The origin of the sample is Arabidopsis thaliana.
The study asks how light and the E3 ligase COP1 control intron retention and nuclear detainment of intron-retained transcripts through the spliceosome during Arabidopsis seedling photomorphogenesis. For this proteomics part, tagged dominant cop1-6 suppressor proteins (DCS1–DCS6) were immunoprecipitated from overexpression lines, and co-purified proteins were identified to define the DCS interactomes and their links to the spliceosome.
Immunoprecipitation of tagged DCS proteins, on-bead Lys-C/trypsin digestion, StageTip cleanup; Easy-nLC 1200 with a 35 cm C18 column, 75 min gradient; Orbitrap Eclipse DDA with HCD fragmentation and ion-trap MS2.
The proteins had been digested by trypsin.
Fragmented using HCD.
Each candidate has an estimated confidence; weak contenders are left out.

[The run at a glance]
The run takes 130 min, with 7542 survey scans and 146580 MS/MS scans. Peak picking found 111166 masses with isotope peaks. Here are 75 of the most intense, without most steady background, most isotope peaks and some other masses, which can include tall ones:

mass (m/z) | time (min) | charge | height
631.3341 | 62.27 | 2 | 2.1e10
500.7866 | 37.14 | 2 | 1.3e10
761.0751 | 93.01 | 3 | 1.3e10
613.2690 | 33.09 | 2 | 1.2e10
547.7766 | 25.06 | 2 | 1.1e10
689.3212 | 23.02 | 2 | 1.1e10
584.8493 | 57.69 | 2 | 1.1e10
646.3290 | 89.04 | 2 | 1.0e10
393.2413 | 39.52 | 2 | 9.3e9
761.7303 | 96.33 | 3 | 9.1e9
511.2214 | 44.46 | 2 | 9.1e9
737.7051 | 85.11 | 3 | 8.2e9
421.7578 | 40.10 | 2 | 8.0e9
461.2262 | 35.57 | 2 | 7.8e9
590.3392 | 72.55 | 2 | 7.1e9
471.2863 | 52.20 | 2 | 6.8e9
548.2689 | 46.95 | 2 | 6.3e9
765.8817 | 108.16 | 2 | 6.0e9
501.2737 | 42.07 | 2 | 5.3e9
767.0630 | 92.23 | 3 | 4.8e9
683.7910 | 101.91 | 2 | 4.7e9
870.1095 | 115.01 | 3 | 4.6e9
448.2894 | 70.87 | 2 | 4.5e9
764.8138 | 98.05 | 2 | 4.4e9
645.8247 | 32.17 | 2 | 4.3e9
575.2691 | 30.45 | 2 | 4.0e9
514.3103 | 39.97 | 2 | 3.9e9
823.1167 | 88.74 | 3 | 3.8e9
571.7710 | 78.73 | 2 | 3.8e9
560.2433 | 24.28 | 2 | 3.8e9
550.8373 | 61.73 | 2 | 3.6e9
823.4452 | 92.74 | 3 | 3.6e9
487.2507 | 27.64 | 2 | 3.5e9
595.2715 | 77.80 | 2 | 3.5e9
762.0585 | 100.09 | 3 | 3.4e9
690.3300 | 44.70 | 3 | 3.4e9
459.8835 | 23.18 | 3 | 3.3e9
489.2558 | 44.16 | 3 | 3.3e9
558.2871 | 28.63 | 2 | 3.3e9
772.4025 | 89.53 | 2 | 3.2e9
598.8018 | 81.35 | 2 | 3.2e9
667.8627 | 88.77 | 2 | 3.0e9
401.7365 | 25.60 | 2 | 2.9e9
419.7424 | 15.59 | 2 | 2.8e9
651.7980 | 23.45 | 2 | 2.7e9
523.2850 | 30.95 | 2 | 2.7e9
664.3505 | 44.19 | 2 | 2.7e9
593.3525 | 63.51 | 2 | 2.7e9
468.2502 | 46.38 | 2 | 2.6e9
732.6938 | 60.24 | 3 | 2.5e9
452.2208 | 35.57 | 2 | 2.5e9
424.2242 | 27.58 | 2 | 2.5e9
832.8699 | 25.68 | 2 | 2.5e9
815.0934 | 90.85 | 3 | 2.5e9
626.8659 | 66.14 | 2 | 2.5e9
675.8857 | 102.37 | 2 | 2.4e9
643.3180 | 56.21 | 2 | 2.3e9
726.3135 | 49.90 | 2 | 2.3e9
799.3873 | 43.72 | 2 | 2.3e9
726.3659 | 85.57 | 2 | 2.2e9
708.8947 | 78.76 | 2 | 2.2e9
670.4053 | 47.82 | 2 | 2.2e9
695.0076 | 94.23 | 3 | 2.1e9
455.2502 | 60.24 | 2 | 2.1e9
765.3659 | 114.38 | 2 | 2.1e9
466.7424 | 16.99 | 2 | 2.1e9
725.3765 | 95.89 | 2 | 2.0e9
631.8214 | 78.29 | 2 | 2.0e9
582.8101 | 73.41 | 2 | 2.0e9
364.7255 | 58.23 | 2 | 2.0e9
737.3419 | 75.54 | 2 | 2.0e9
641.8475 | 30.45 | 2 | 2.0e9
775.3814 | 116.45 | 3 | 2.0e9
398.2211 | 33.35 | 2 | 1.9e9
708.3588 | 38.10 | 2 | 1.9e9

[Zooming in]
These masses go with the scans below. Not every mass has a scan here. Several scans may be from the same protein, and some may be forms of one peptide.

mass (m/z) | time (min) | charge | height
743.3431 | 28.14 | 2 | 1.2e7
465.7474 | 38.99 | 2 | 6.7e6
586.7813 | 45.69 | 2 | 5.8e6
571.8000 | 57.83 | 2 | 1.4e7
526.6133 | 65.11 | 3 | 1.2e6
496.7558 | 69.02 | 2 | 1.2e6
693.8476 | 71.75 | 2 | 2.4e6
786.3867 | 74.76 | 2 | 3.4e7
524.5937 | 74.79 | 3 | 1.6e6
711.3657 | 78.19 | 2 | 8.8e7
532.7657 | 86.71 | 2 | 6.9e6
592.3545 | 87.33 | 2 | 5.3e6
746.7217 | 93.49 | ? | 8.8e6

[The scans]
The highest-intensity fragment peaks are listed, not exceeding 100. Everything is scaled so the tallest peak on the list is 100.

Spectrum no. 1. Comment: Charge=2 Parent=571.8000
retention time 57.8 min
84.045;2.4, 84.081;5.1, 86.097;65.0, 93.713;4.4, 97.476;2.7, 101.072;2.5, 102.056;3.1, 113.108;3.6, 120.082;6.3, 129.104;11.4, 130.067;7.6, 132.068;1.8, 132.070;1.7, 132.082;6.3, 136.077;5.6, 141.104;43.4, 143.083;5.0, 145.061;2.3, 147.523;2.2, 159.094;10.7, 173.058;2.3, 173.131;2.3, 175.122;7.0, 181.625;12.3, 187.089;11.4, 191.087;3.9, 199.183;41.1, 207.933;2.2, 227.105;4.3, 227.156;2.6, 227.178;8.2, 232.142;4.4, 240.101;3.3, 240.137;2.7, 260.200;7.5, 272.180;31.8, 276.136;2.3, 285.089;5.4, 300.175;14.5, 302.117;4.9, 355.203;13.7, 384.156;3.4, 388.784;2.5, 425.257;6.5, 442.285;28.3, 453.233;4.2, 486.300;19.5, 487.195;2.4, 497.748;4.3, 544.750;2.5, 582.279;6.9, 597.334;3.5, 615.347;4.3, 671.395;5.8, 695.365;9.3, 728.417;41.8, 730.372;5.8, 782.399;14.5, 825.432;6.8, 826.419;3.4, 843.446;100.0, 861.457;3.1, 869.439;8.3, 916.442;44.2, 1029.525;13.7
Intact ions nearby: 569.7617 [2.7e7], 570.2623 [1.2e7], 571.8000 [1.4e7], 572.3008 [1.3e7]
Likeliest peptide: LWDGTQPLGR, probability 0.99
Peaks accounted for: {"y1 +R": 175.122, "y2 +G": 232.142, "y4 +PL": 442.285, "y6 +TQ": 671.395, "y7 +G": 728.417, "y8 +D": 843.446, "y9 +W": 1029.525, "b2 +LW": 300.175, "y4-NH3": 425.257, "y8-H2O": 825.432, "y8-NH3": 826.419, "a2": 272.180, "int DG-CO": 145.061, "int DG": 173.058, "int WD": 302.117, "Imm-Q-NH3": 84.045, "Imm-L/I": 86.097, "Imm-Q": 101.072, "Imm-W": 159.094}

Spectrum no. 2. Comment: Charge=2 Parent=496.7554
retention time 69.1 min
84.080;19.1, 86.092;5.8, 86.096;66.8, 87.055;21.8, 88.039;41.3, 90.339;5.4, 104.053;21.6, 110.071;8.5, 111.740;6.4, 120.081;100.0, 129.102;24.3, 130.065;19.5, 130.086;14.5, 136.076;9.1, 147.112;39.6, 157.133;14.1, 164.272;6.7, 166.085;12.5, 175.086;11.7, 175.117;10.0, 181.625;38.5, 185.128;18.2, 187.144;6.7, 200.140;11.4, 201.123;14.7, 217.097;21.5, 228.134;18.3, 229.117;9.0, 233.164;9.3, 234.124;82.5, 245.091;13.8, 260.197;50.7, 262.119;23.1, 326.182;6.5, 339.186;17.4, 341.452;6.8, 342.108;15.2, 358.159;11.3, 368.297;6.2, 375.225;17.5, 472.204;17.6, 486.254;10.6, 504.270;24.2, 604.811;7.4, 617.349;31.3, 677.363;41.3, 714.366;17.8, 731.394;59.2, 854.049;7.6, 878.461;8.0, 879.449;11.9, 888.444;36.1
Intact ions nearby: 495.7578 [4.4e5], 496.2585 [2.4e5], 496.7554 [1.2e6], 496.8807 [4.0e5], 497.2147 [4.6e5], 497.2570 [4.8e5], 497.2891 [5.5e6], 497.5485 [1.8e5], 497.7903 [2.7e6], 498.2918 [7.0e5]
Likeliest peptide: NFNLEDLK, probability 0.50; alternatively NFNIEDLK, probability 0.50
The sequence fits with Ile and with Leu.
Peaks accounted for, taking the likeliest candidate: {"y1 +K": 147.112, "y2 +L": 260.197, "y3 +D": 375.225, "y4 +E": 504.270, "y5 +L": 617.349, "y6 +N": 731.394, "y7 +F": 878.461, "b2 +NF": 262.119, "y1-H2O": 129.102, "y1-NH3": 130.086, "y4-H2O": 486.254, "y6-NH3": 714.366, "b2-NH3": 245.091, "a1": 87.055, "a2": 234.124, "int NL-CO": 200.140, "int DL-CO": 201.123, "int NL": 228.134, "int DL": 229.117, "int LED": 358.159, "int NLED": 472.204, "Imm-K-NH3": 84.080, "Imm-L/I": 86.096, "Imm-D": 88.039, "Imm-F": 120.081}

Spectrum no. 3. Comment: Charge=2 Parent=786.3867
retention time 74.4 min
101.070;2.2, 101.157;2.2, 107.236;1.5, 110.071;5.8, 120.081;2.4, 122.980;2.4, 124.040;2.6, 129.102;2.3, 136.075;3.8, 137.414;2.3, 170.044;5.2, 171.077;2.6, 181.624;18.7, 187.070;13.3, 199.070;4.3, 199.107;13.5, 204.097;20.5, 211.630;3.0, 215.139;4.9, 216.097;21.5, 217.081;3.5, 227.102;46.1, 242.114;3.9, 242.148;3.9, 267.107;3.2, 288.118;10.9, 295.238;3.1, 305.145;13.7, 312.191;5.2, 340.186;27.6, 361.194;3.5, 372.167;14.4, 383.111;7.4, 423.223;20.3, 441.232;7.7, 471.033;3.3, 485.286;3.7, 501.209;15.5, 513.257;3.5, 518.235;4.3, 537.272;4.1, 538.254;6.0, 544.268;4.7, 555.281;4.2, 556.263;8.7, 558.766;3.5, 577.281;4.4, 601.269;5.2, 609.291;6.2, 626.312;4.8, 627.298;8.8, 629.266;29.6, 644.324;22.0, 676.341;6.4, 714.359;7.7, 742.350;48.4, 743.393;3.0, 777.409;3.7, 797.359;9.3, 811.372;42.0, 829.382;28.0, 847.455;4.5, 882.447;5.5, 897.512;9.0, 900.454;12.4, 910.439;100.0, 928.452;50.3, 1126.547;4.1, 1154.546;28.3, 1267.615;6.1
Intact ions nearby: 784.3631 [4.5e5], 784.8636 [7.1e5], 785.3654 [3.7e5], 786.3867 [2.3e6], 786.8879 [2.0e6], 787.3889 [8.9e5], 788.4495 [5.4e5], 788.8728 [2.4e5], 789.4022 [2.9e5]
Likeliest peptide: AYHEQLSVPEITNA, probability 0.99
Peaks accounted for: {"y2 +NA": 204.097, "y3 +T": 305.145, "y6 +PEI": 644.324, "y7 +V": 743.393, "b3 +AYH": 372.167, "b4 +E": 501.209, "b5 +Q": 629.266, "b6 +L": 742.350, "b7 +S": 829.382, "b8 +V": 928.452, "b9(2+) +P": 513.257, "b10 +E": 1154.546, "y2-NH3": 187.070, "y3-NH3": 288.118, "y6-H2O": 626.312, "y6-NH3": 627.298, "b7-H2O": 811.372, "b8-H2O": 910.439, "a5": 601.269, "a6": 714.359, "a8": 900.454, "a10": 1126.547, "int PE-CO": 199.107, "int IT": 215.139, "int TN": 216.097, "int PE": 227.102, "int QL": 242.148, "int HE": 267.107, "int PEI": 340.186, "int PEIT": 441.232, "Imm-Q": 101.070, "Imm-H": 110.071, "Imm-Y": 136.075}

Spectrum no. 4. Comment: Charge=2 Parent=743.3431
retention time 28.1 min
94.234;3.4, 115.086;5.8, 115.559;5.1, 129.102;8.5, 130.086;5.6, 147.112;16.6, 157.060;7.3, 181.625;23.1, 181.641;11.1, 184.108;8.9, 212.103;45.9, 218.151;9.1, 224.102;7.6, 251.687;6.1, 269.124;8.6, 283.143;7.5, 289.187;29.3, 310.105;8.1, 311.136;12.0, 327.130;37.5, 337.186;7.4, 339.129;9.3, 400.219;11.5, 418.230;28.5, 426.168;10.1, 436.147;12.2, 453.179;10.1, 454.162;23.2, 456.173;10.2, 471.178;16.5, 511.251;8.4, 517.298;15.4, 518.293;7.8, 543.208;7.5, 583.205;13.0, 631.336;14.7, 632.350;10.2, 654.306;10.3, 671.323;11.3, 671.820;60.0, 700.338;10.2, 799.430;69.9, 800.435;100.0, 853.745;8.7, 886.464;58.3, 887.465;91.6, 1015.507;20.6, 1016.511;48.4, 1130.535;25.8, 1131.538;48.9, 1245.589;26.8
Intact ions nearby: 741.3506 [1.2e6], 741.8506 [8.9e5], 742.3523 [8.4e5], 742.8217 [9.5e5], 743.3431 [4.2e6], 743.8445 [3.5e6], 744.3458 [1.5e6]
Likeliest peptide: SGPNDESPANVEAAK, probability 0.99
Peaks accounted for: {"y1 +K": 147.112, "y2 +A": 218.151, "y3 +A": 289.187, "y4 +E": 418.230, "y5 +V": 517.298, "y6 +N": 631.336, "y8 +PA": 799.430, "y8(2+)": 400.219, "y9 +S": 886.464, "y10 +E": 1015.507, "y11 +D": 1130.535, "y13(2+) +PN": 671.323, "b5": 471.178, "y1-H2O": 129.102, "y1-NH3": 130.086, "b3-H2O": 224.102, "b4-NH3": 339.129, "b5-NH3": 454.162, "b6-NH3": 583.205, "int GPN": 269.124, "int PAN": 283.143, "int PND": 327.130, "int PNDE": 456.173, "int PANVE": 511.251, "int PNDES": 543.208}

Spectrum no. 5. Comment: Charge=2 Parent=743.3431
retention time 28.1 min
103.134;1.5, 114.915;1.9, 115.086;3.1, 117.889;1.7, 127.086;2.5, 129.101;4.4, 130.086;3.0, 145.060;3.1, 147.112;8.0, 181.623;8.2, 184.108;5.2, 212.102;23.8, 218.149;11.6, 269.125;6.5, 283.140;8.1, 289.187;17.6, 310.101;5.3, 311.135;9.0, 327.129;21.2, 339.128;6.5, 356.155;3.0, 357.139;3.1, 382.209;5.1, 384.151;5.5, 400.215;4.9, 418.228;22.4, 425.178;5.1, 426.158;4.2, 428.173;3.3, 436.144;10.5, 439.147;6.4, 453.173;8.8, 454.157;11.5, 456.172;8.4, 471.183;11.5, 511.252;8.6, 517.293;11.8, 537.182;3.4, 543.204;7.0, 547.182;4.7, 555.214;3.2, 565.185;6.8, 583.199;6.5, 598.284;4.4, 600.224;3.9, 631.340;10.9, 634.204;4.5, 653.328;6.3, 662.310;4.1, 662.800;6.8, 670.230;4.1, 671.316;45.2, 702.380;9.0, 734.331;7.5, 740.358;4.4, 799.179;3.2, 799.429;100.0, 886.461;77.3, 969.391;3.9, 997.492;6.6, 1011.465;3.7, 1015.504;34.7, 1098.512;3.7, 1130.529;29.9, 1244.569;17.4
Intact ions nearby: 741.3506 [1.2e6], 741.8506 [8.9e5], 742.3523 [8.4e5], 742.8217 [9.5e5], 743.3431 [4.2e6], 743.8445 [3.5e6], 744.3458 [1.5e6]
The same precursor as scan 4 and at about the same time. Shared peaks include scan 4's y5, y6, y8, y8(2+), y9, y10, y11 and y13(2+).
Likeliest peptide: SGPNDESPANVEAAK, probability 0.99
Peaks accounted for: {"y1 +K": 147.112, "y2 +A": 218.149, "y3 +A": 289.187, "y4 +E": 418.228, "y5 +V": 517.293, "y6 +N": 631.340, "y7 +A": 702.380, "y8 +P": 799.429, "y8(2+)": 400.215, "y9 +S": 886.461, "y10 +E": 1015.504, "y11 +D": 1130.529, "y12 +N": 1244.569, "y13(2+) +P": 671.316, "b2 +SG": 145.060, "b4 +PN": 356.155, "b5 +D": 471.183, "b6 +E": 600.224, "b10": 969.391, "y1-H2O": 129.101, "y1-NH3": 130.086, "y10-H2O": 997.492, "y13-H2O(2+)": 662.310, "y13-NH3(2+)": 662.800, "b4-NH3": 339.128, "b5-H2O": 453.173, "b5-NH3": 454.157, "b6-NH3": 583.199, "b7-NH3": 670.230, "precursor-H2O(2+)": 734.331, "int PN-CO": 184.108, "int PN": 212.102, "int GPN": 269.125, "int PAN": 283.140, "int PND": 327.129, "int PANV": 382.209, "int GPND": 384.151, "int PNDE": 456.172, "int PANVE": 511.252, "int PNDES": 543.204}

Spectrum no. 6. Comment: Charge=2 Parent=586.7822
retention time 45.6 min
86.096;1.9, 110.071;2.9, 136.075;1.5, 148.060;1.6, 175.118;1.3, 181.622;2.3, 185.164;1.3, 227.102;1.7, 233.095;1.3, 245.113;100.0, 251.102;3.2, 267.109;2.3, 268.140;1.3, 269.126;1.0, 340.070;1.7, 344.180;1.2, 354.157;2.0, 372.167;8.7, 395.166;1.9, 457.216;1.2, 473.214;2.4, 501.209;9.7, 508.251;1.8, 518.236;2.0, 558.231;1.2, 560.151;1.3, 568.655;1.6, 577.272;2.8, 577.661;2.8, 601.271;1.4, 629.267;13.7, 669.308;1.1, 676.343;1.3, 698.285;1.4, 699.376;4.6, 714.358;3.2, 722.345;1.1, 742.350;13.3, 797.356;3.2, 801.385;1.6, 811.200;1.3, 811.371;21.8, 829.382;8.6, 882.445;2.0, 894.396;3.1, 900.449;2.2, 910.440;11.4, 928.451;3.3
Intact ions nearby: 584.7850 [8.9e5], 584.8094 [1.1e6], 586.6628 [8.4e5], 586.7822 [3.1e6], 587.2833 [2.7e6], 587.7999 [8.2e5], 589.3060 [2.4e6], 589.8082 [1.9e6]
Relative to scan 3, the neutral mass is about 399.21 Da lighter. The peaks in common include that scan's b3, b4, b5, b6, b7 and b8. Moved by the same mass: scan 3's y6 to 245.113 (y2 here), y7 to 344.180 (y3 here).
Likeliest peptide: AYHEQLSVPE, probability 0.99
Peaks accounted for: {"y1 +E": 148.060, "y2 +P": 245.113, "y3 +V": 344.180, "b3 +AYH": 372.167, "b4 +E": 501.209, "b5 +Q": 629.267, "b6 +L": 742.350, "b7 +S": 829.382, "b8 +V": 928.451, "y2-H2O": 227.102, "b3-H2O": 354.157, "b7-H2O": 811.371, "b8-H2O": 910.440, "a4": 473.214, "a5": 601.271, "a6": 714.358, "a7": 801.385, "int HE": 267.109, "int HEQ": 395.166, "int HEQL": 508.251, "int YHEQ": 558.231, "Imm-L/I": 86.096, "Imm-H": 110.071, "Imm-Y": 136.075}

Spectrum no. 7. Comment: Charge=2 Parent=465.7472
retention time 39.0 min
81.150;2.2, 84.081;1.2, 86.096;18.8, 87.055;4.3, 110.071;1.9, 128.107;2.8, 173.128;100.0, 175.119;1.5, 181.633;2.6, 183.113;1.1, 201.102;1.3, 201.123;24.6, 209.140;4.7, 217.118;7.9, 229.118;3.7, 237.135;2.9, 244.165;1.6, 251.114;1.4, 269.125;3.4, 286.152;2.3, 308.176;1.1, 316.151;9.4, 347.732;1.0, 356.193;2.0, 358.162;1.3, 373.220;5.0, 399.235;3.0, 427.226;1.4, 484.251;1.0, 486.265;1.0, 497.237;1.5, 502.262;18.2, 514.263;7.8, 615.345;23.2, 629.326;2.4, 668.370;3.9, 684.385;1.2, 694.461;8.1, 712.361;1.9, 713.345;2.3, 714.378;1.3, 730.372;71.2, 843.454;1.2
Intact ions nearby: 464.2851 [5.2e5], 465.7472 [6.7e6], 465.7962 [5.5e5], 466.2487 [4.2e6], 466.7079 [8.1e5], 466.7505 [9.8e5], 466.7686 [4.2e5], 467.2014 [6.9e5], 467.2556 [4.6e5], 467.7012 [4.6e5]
Likeliest peptide: SLDIERPT, probability 0.99
Peaks accounted for: {"y2 +PT": 217.118, "y3 +R": 373.220, "y4 +E": 502.262, "y5 +I": 615.345, "y5(2+)": 308.176, "y6 +D": 730.372, "y7 +L": 843.454, "b2 +SL": 201.123, "b3 +D": 316.151, "b6 +IER": 714.378, "y3-NH3": 356.193, "y4-H2O": 484.251, "y6-H2O": 712.361, "y6-NH3": 713.345, "b2-H2O": 183.113, "a2": 173.128, "int LD": 229.118, "int ER": 286.152, "int DIE": 358.162, "int IER": 399.235, "int DIER": 514.263, "Imm-L/I": 86.096}

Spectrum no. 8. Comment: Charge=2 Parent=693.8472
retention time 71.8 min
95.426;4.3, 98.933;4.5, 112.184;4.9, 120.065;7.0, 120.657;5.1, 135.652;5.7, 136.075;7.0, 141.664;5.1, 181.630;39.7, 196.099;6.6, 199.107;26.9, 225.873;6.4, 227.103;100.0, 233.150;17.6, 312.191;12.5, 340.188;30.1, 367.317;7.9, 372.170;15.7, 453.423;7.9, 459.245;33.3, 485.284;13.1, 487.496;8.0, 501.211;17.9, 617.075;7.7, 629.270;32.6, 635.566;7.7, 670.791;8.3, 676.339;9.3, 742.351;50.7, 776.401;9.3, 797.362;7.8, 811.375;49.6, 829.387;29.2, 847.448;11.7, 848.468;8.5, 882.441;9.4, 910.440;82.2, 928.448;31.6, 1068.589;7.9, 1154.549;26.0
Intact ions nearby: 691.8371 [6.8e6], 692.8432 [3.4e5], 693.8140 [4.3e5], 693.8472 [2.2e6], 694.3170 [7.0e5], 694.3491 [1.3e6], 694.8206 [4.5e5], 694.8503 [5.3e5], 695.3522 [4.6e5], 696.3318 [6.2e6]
Against scan 3, the neutral mass is about 185.08 Da lighter. Shared peaks include scan 3's b3, b4, b5, b6, b7, b8 and b10. Shifted by that mass: scan 3's y3 to 120.065 (y1 here), y6 to 459.245 (y4 here).
Likeliest peptide: AYHEQLSVPEIT, probability 0.99
Peaks accounted for: {"y1 +T": 120.065, "y2 +I": 233.150, "y4 +PE": 459.245, "b3 +AYH": 372.170, "b4 +E": 501.211, "b5 +Q": 629.270, "b6 +L": 742.351, "b7 +S": 829.387, "b8 +V": 928.448, "b10 +PE": 1154.549, "b7-H2O": 811.375, "b8-H2O": 910.440, "int PE-CO": 199.107, "int PE": 227.103, "int PEI": 340.188, "Imm-Y": 136.075}

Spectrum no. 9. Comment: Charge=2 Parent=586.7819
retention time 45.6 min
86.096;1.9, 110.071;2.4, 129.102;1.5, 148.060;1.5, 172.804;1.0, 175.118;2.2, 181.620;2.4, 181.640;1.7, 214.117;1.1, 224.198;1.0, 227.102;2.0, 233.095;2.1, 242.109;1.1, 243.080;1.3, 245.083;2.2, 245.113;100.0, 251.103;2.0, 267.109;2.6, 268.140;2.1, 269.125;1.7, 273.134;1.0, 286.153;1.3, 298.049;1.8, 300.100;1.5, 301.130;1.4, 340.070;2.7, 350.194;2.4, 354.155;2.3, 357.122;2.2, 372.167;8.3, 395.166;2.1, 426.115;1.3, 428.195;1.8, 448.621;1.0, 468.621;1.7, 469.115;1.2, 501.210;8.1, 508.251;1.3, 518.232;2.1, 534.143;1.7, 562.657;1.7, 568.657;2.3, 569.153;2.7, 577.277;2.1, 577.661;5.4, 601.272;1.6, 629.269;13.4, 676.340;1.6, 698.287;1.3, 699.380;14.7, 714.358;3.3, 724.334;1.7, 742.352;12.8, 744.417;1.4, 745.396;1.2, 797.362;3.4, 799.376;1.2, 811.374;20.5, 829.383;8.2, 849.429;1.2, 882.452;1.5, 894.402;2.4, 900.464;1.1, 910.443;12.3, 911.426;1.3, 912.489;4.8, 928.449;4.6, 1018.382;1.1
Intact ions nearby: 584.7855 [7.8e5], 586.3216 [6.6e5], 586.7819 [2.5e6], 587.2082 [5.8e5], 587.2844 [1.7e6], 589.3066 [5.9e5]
Same precursor as scan 6 and at about the same time. Shared peaks include scan 6's b3, b4, b5, b6, b7, b8, y1 and y2.
Likeliest peptide: AYHEQLSVPE, probability 0.99
Peaks accounted for: {"y1 +E": 148.060, "y2 +P": 245.113, "b3 +AYH": 372.167, "b4 +E": 501.210, "b5 +Q": 629.269, "b6 +L": 742.352, "b7 +S": 829.383, "b8 +V": 928.449, "y2-H2O": 227.102, "b3-H2O": 354.155, "b6-H2O": 724.334, "b7-H2O": 811.374, "b8-H2O": 910.443, "b8-NH3": 911.426, "a5": 601.272, "a6": 714.358, "int HE": 267.109, "int YH-CO": 273.134, "int YH": 301.130, "int HEQ": 395.166, "int HEQL": 508.251, "Imm-L/I": 86.096, "Imm-H": 110.071}

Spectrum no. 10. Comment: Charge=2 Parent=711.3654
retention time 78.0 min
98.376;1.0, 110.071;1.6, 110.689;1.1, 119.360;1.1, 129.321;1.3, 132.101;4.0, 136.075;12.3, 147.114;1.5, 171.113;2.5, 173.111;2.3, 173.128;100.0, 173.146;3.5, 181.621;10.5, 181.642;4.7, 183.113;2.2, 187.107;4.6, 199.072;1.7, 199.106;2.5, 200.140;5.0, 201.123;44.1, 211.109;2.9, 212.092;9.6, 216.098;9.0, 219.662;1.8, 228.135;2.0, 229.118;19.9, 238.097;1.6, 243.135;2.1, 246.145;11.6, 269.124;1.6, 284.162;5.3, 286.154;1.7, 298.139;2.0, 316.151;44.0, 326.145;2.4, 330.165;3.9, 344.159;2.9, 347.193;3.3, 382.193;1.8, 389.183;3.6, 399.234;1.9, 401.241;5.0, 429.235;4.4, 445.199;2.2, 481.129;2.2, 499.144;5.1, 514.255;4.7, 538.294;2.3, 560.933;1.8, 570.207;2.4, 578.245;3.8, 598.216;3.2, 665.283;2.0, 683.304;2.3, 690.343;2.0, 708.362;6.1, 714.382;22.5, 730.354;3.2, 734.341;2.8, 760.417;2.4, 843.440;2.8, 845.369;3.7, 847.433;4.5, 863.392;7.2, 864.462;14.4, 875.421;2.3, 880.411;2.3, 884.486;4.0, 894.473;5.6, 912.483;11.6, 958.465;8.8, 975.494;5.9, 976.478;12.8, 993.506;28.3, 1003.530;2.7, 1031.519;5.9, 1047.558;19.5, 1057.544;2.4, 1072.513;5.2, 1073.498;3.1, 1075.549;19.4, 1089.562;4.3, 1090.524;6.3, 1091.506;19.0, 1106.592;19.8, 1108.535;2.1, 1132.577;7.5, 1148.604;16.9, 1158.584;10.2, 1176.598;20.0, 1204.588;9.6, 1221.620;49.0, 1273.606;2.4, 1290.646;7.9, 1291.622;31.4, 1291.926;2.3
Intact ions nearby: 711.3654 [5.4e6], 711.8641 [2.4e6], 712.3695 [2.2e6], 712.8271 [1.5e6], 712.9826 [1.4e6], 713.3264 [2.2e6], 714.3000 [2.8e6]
Against scan 7, the neutral mass is about 491.24 Da heavier. The peaks in common include scan 7's b2, b3 and b6. Moved by the same mass: scan 7's y2 to 708.362 (y6 here), y3 to 864.462 (y7 here), y4 to 993.506 (y8 here), y5 to 1106.592 (y9 here), y6 to 1221.620 (y10 here).
Likeliest peptide: SLDIERPTYTNL, probability 0.99
Peaks accounted for: {"y1 +L": 132.101, "y2 +N": 246.145, "y3 +T": 347.193, "y6 +PTY": 708.362, "y7 +R": 864.462, "y8 +E": 993.506, "y9 +I": 1106.592, "y10 +D": 1221.620, "b2 +SL": 201.123, "b3 +D": 316.151, "b4 +I": 429.235, "b6 +ER": 714.382, "b8 +PT": 912.483, "b9 +Y": 1075.549, "b10 +T": 1176.598, "b11 +N": 1290.646, "y2-H2O": 228.135, "y2-NH3": 229.118, "y3-NH3": 330.165, "y6-H2O": 690.343, "y7-NH3": 847.433, "y8-H2O": 975.494, "y8-NH3": 976.478, "y9-NH3": 1089.562, "y10-NH3": 1204.588, "b2-H2O": 183.113, "b3-H2O": 298.139, "b8-H2O": 894.473, "b9-H2O": 1057.544, "b10-H2O": 1158.584, "b11-NH3": 1273.606, "a2": 173.128, "a4": 401.241, "a8": 884.486, "a9": 1047.558, "a10": 1148.604, "int TN": 216.098, "int IE": 243.135, "int ER": 286.154, "int IER": 399.234, "Imm-Y": 136.075}

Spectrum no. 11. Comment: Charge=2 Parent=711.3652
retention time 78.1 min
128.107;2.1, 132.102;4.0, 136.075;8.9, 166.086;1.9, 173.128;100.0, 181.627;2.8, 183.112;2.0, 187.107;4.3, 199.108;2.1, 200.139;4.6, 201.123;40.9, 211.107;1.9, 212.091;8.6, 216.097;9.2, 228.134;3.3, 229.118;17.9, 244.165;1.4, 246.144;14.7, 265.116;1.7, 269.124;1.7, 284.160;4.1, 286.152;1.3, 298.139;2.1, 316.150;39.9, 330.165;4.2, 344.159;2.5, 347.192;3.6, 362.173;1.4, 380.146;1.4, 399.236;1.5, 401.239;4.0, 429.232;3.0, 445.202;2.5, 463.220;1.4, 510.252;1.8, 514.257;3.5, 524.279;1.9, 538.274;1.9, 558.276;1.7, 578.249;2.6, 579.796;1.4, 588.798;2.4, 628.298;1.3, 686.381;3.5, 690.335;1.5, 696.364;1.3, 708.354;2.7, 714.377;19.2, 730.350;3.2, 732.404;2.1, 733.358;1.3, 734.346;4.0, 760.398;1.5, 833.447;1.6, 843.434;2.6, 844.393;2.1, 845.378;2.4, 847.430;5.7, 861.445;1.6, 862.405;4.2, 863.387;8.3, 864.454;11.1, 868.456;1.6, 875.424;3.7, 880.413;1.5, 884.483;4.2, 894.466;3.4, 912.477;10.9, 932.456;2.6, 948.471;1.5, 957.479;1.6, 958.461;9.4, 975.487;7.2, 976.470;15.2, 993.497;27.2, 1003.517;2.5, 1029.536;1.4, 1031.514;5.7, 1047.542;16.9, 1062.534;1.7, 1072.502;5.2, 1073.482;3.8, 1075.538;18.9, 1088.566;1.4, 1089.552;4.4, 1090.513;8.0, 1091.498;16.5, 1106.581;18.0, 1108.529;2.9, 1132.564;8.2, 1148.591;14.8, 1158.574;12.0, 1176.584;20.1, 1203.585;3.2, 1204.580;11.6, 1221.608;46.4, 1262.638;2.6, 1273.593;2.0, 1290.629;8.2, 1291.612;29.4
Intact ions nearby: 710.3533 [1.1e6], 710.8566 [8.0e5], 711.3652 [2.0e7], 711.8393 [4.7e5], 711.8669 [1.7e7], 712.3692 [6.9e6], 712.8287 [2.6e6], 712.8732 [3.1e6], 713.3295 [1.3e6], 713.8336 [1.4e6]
Same precursor as scan 10 and at about the same time. The peaks in common include that scan's y1, y2, y3, y6, y7, y8, y9 and y10.
Likeliest peptide: SLDIERPTYTNL, probability 0.99
Peaks accounted for: {"y1 +L": 132.102, "y2 +N": 246.144, "y3 +T": 347.192, "y4 +Y": 510.252, "y6 +PT": 708.354, "y7 +R": 864.454, "y8 +E": 993.497, "y9 +I": 1106.581, "y10 +D": 1221.608, "b2 +SL": 201.123, "b3 +D": 316.150, "b4 +I": 429.232, "b5 +E": 558.276, "b6 +R": 714.377, "b8 +PT": 912.477, "b9 +Y": 1075.538, "b9(2+)": 538.274, "b10 +T": 1176.584, "b10(2+)": 588.798, "b11 +N": 1290.629, "y2-H2O": 228.134, "y2-NH3": 229.118, "y3-NH3": 330.165, "y7-NH3": 847.430, "y8-H2O": 975.487, "y8-NH3": 976.470, "y9-H2O": 1088.566, "y9-NH3": 1089.552, "y10-NH3": 1204.580, "b2-H2O": 183.112, "b3-H2O": 298.139, "b6-H2O": 696.364, "b8-H2O": 894.466, "b10-H2O": 1158.574, "b10-H2O(2+)": 579.796, "b11-NH3": 1273.593, "a2": 173.128, "a4": 401.239, "a6": 686.381, "a8": 884.483, "a9": 1047.542, "a10": 1148.591, "a11": 1262.638, "int PT": 199.108, "int TN": 216.097, "int TY": 265.116, "int ER": 286.152, "int PTY-H2O": 344.159, "int PTY": 362.173, "int IER": 399.236, "int PTYT": 463.220, "int DIER": 514.257, "Imm-Y": 136.075}

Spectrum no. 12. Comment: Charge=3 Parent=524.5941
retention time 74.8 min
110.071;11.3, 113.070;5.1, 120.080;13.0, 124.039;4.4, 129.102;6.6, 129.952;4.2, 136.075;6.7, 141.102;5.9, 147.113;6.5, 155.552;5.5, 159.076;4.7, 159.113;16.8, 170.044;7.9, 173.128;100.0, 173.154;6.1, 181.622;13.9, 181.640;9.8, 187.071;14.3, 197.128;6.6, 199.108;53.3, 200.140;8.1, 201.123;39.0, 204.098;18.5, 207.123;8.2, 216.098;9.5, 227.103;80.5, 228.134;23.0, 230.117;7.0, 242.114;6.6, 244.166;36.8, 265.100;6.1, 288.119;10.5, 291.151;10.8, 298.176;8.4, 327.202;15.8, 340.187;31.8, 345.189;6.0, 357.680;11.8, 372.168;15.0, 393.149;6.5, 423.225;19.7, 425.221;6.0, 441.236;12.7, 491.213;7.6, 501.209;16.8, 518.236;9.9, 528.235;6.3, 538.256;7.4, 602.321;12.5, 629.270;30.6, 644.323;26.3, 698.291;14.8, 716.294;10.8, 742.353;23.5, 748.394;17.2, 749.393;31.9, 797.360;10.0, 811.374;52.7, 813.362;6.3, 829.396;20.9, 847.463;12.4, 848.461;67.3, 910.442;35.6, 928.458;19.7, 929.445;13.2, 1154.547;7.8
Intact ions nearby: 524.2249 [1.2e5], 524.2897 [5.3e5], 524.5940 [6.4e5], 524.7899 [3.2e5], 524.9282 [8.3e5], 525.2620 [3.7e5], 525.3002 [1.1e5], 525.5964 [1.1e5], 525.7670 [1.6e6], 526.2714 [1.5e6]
The same neutral mass as scan 3, in a different charge state and at about the same time. The peaks in common include that scan's b3, b4, b5, b6, b8, b10, y2 and y6.
Likeliest peptide: AYHEQLSVPEITNA, probability 0.99
Peaks accounted for: {"y2 +NA": 204.098, "y6": 644.323, "b3 +AYH": 372.168, "b4 +E": 501.209, "b5 +Q": 629.270, "b6 +L": 742.353, "b8 +SV": 928.458, "b10 +PE": 1154.547, "y2-NH3": 187.071, "y3-NH3": 288.119, "b7-H2O": 811.374, "b8-H2O": 910.442, "int PEI": 340.187, "int PEIT": 441.236, "Imm-H": 110.071, "Imm-Y": 136.075}

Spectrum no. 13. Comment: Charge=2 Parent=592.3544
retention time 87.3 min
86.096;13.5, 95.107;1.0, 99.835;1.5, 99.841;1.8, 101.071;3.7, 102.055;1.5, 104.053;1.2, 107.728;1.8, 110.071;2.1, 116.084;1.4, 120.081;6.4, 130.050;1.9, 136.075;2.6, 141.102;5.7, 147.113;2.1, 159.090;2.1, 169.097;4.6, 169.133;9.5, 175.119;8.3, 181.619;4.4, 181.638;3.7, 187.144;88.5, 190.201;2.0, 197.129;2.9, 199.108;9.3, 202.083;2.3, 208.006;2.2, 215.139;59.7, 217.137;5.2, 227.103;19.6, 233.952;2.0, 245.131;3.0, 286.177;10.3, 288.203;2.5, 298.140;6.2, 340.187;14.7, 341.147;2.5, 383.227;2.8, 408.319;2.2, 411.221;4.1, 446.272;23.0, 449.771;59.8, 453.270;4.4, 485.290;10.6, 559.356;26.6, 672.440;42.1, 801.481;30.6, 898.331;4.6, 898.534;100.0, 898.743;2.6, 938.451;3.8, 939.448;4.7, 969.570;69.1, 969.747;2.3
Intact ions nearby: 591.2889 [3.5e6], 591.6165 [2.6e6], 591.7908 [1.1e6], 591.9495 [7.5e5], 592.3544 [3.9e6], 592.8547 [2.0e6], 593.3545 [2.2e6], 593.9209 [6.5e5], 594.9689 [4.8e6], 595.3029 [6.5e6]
Likeliest peptide: TIAPELISAIR, probability 0.99
Peaks accounted for: {"y1 +R": 175.119, "y2 +I": 288.203, "y4 +SA": 446.272, "y5 +I": 559.356, "y6 +L": 672.440, "y7 +E": 801.481, "y8 +P": 898.534, "y8(2+)": 449.771, "y9 +A": 969.570, "y9(2+)": 485.290, "b2 +TI": 215.139, "b3 +A": 286.177, "b4 +P": 383.227, "b2-H2O": 197.129, "a2": 187.144, "int AP-CO": 141.102, "int AP": 169.097, "int PE-CO": 199.108, "int PE": 227.103, "int APE": 298.140, "int PEL": 340.187, "int IAPE": 411.221, "int PELI": 453.270, "Imm-L/I": 86.096, "Imm-E": 102.055}

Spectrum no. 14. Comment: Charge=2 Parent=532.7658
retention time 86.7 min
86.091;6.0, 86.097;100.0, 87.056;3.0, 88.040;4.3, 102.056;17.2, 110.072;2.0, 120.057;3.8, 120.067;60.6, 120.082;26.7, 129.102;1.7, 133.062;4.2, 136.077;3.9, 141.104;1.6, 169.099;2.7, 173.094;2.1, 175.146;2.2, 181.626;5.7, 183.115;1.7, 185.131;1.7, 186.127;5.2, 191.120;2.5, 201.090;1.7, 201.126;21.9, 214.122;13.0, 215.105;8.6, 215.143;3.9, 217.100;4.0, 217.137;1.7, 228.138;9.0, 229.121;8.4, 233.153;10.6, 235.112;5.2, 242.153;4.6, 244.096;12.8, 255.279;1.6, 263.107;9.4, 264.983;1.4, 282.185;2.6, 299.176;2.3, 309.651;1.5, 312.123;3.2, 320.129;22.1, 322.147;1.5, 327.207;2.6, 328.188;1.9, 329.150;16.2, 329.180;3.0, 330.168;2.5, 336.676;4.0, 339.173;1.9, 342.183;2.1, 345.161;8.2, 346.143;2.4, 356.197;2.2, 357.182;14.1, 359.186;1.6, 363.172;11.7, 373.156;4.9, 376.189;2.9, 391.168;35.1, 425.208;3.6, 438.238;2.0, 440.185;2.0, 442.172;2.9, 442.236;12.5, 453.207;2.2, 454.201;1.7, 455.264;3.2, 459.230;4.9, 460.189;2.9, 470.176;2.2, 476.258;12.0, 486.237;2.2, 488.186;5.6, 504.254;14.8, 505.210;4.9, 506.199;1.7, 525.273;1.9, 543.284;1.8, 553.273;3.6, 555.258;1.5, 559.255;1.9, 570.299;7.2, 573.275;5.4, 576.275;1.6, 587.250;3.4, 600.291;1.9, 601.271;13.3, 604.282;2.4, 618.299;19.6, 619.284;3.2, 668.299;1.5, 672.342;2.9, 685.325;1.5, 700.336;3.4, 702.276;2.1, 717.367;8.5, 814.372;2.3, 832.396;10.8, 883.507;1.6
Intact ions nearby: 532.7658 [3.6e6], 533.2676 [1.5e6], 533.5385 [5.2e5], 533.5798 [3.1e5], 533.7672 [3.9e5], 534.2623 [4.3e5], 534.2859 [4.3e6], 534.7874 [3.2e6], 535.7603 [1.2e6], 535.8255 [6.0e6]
Likeliest peptide: FDGAINVDIT, probability 0.99
Peaks accounted for: {"y1 +T": 120.067, "y2 +I": 233.153, "b2 +FD": 263.107, "b3 +G": 320.129, "b4 +A": 391.168, "b5 +I": 504.254, "b6 +N": 618.299, "b7 +V": 717.367, "b8 +D": 832.396, "y1-H2O": 102.056, "y2-H2O": 215.143, "y3-H2O": 330.168, "y5-H2O": 543.284, "b4-H2O": 373.156, "b6-H2O": 600.291, "b6-NH3": 601.271, "b7-NH3": 700.336, "a2": 235.112, "a4": 363.172, "a5": 476.258, "int AI": 185.131, "int NV-CO": 186.127, "int DI-CO": 201.126, "int NV": 214.122, "int VD": 215.105, "int IN": 228.138, "int DI": 229.121, "int GAI": 242.153, "int DGA": 244.096, "int AIN": 299.176, "int INV": 327.207, "int NVD": 329.150, "int GAIN": 356.197, "int DGAI": 357.182, "int INVD": 442.236, "Imm-L/I": 86.097, "Imm-N": 87.056, "Imm-D": 88.040, "Imm-F": 120.082}

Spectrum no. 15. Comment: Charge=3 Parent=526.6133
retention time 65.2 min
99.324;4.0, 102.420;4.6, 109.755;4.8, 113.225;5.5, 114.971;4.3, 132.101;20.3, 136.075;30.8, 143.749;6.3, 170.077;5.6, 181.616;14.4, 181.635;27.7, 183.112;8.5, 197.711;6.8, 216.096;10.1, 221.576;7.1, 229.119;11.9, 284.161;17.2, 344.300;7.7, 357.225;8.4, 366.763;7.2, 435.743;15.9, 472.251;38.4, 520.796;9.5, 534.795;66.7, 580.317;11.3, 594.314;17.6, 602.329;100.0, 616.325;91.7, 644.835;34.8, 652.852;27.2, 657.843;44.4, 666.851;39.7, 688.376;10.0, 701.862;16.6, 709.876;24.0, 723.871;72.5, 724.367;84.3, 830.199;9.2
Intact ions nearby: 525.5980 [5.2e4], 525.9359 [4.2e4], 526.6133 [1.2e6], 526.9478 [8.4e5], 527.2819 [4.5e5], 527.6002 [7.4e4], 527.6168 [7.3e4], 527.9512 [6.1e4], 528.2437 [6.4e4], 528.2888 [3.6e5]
Compared with scan 10, the neutral mass is about 156.10 Da heavier. The peaks in common include scan 10's y1. Moved by the same mass: scan 10's b2 to 357.225 (b3 here), b3 to 472.251 (b4 here).
Likeliest peptide: RSLDIERPTYTNL, probability 0.99
Peaks accounted for: {"y1 +L": 132.101, "b3 +RSL": 357.225, "b4 +D": 472.251, "b7(2+) +IER": 435.743, "b9(2+) +PT": 534.795, "b10(2+) +Y": 616.325, "b11(2+) +T": 666.851, "b12(2+) +N": 723.871, "y2-NH3": 229.119, "b11-H2O(2+)": 657.843, "int TN": 216.096, "Imm-Y": 136.075, "b12(2+) isotope": 724.367}

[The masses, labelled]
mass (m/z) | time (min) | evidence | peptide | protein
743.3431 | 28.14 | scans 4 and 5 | SGPNDESPANVEAAK | UBC7 (or a close relative)
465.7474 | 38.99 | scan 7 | SLDIERPT | TUBA5 (or a close relative)
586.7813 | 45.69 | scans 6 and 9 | AYHEQLSVPE | TUBA5
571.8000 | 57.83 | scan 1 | LWDGTQPLGR | RPP5
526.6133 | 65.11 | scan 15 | RSLDIERPTYTNL | TUBA5
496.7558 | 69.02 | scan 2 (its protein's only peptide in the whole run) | NFNLEDLK (I or L uncertain) | Protein kinase domain-containing protein (A0A384KAM9) (rests on one peptide)
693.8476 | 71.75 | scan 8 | AYHEQLSVPEIT | TUBA5
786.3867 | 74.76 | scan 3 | AYHEQLSVPEITNA | TUBA5
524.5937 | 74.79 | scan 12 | AYHEQLSVPEITNA | TUBA5
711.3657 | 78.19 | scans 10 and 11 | SLDIERPTYTNL | TUBA5
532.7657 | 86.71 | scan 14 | FDGAINVDIT | TUBA5 (or a close relative)
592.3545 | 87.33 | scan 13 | TIAPELISAIR | RPP5
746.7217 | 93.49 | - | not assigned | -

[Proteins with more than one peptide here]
- Scans 1 and 13: 2 peptides of Disease resistance protein RPP5 (RPP5, F4JNB7). These scans cover residues 53-63 and 748-757 of its 1449 residues.
- Scans 3, 6, 7, 8, 9, 10, 11, 12, 14 and 15: 7 peptides of Tubulin alpha-5 chain (TUBA5, B9DHQ0). These scans cover residues 215-227, 244-253 and 281-294 of its 450 residues. 2 of the peptides could also come from a close relative.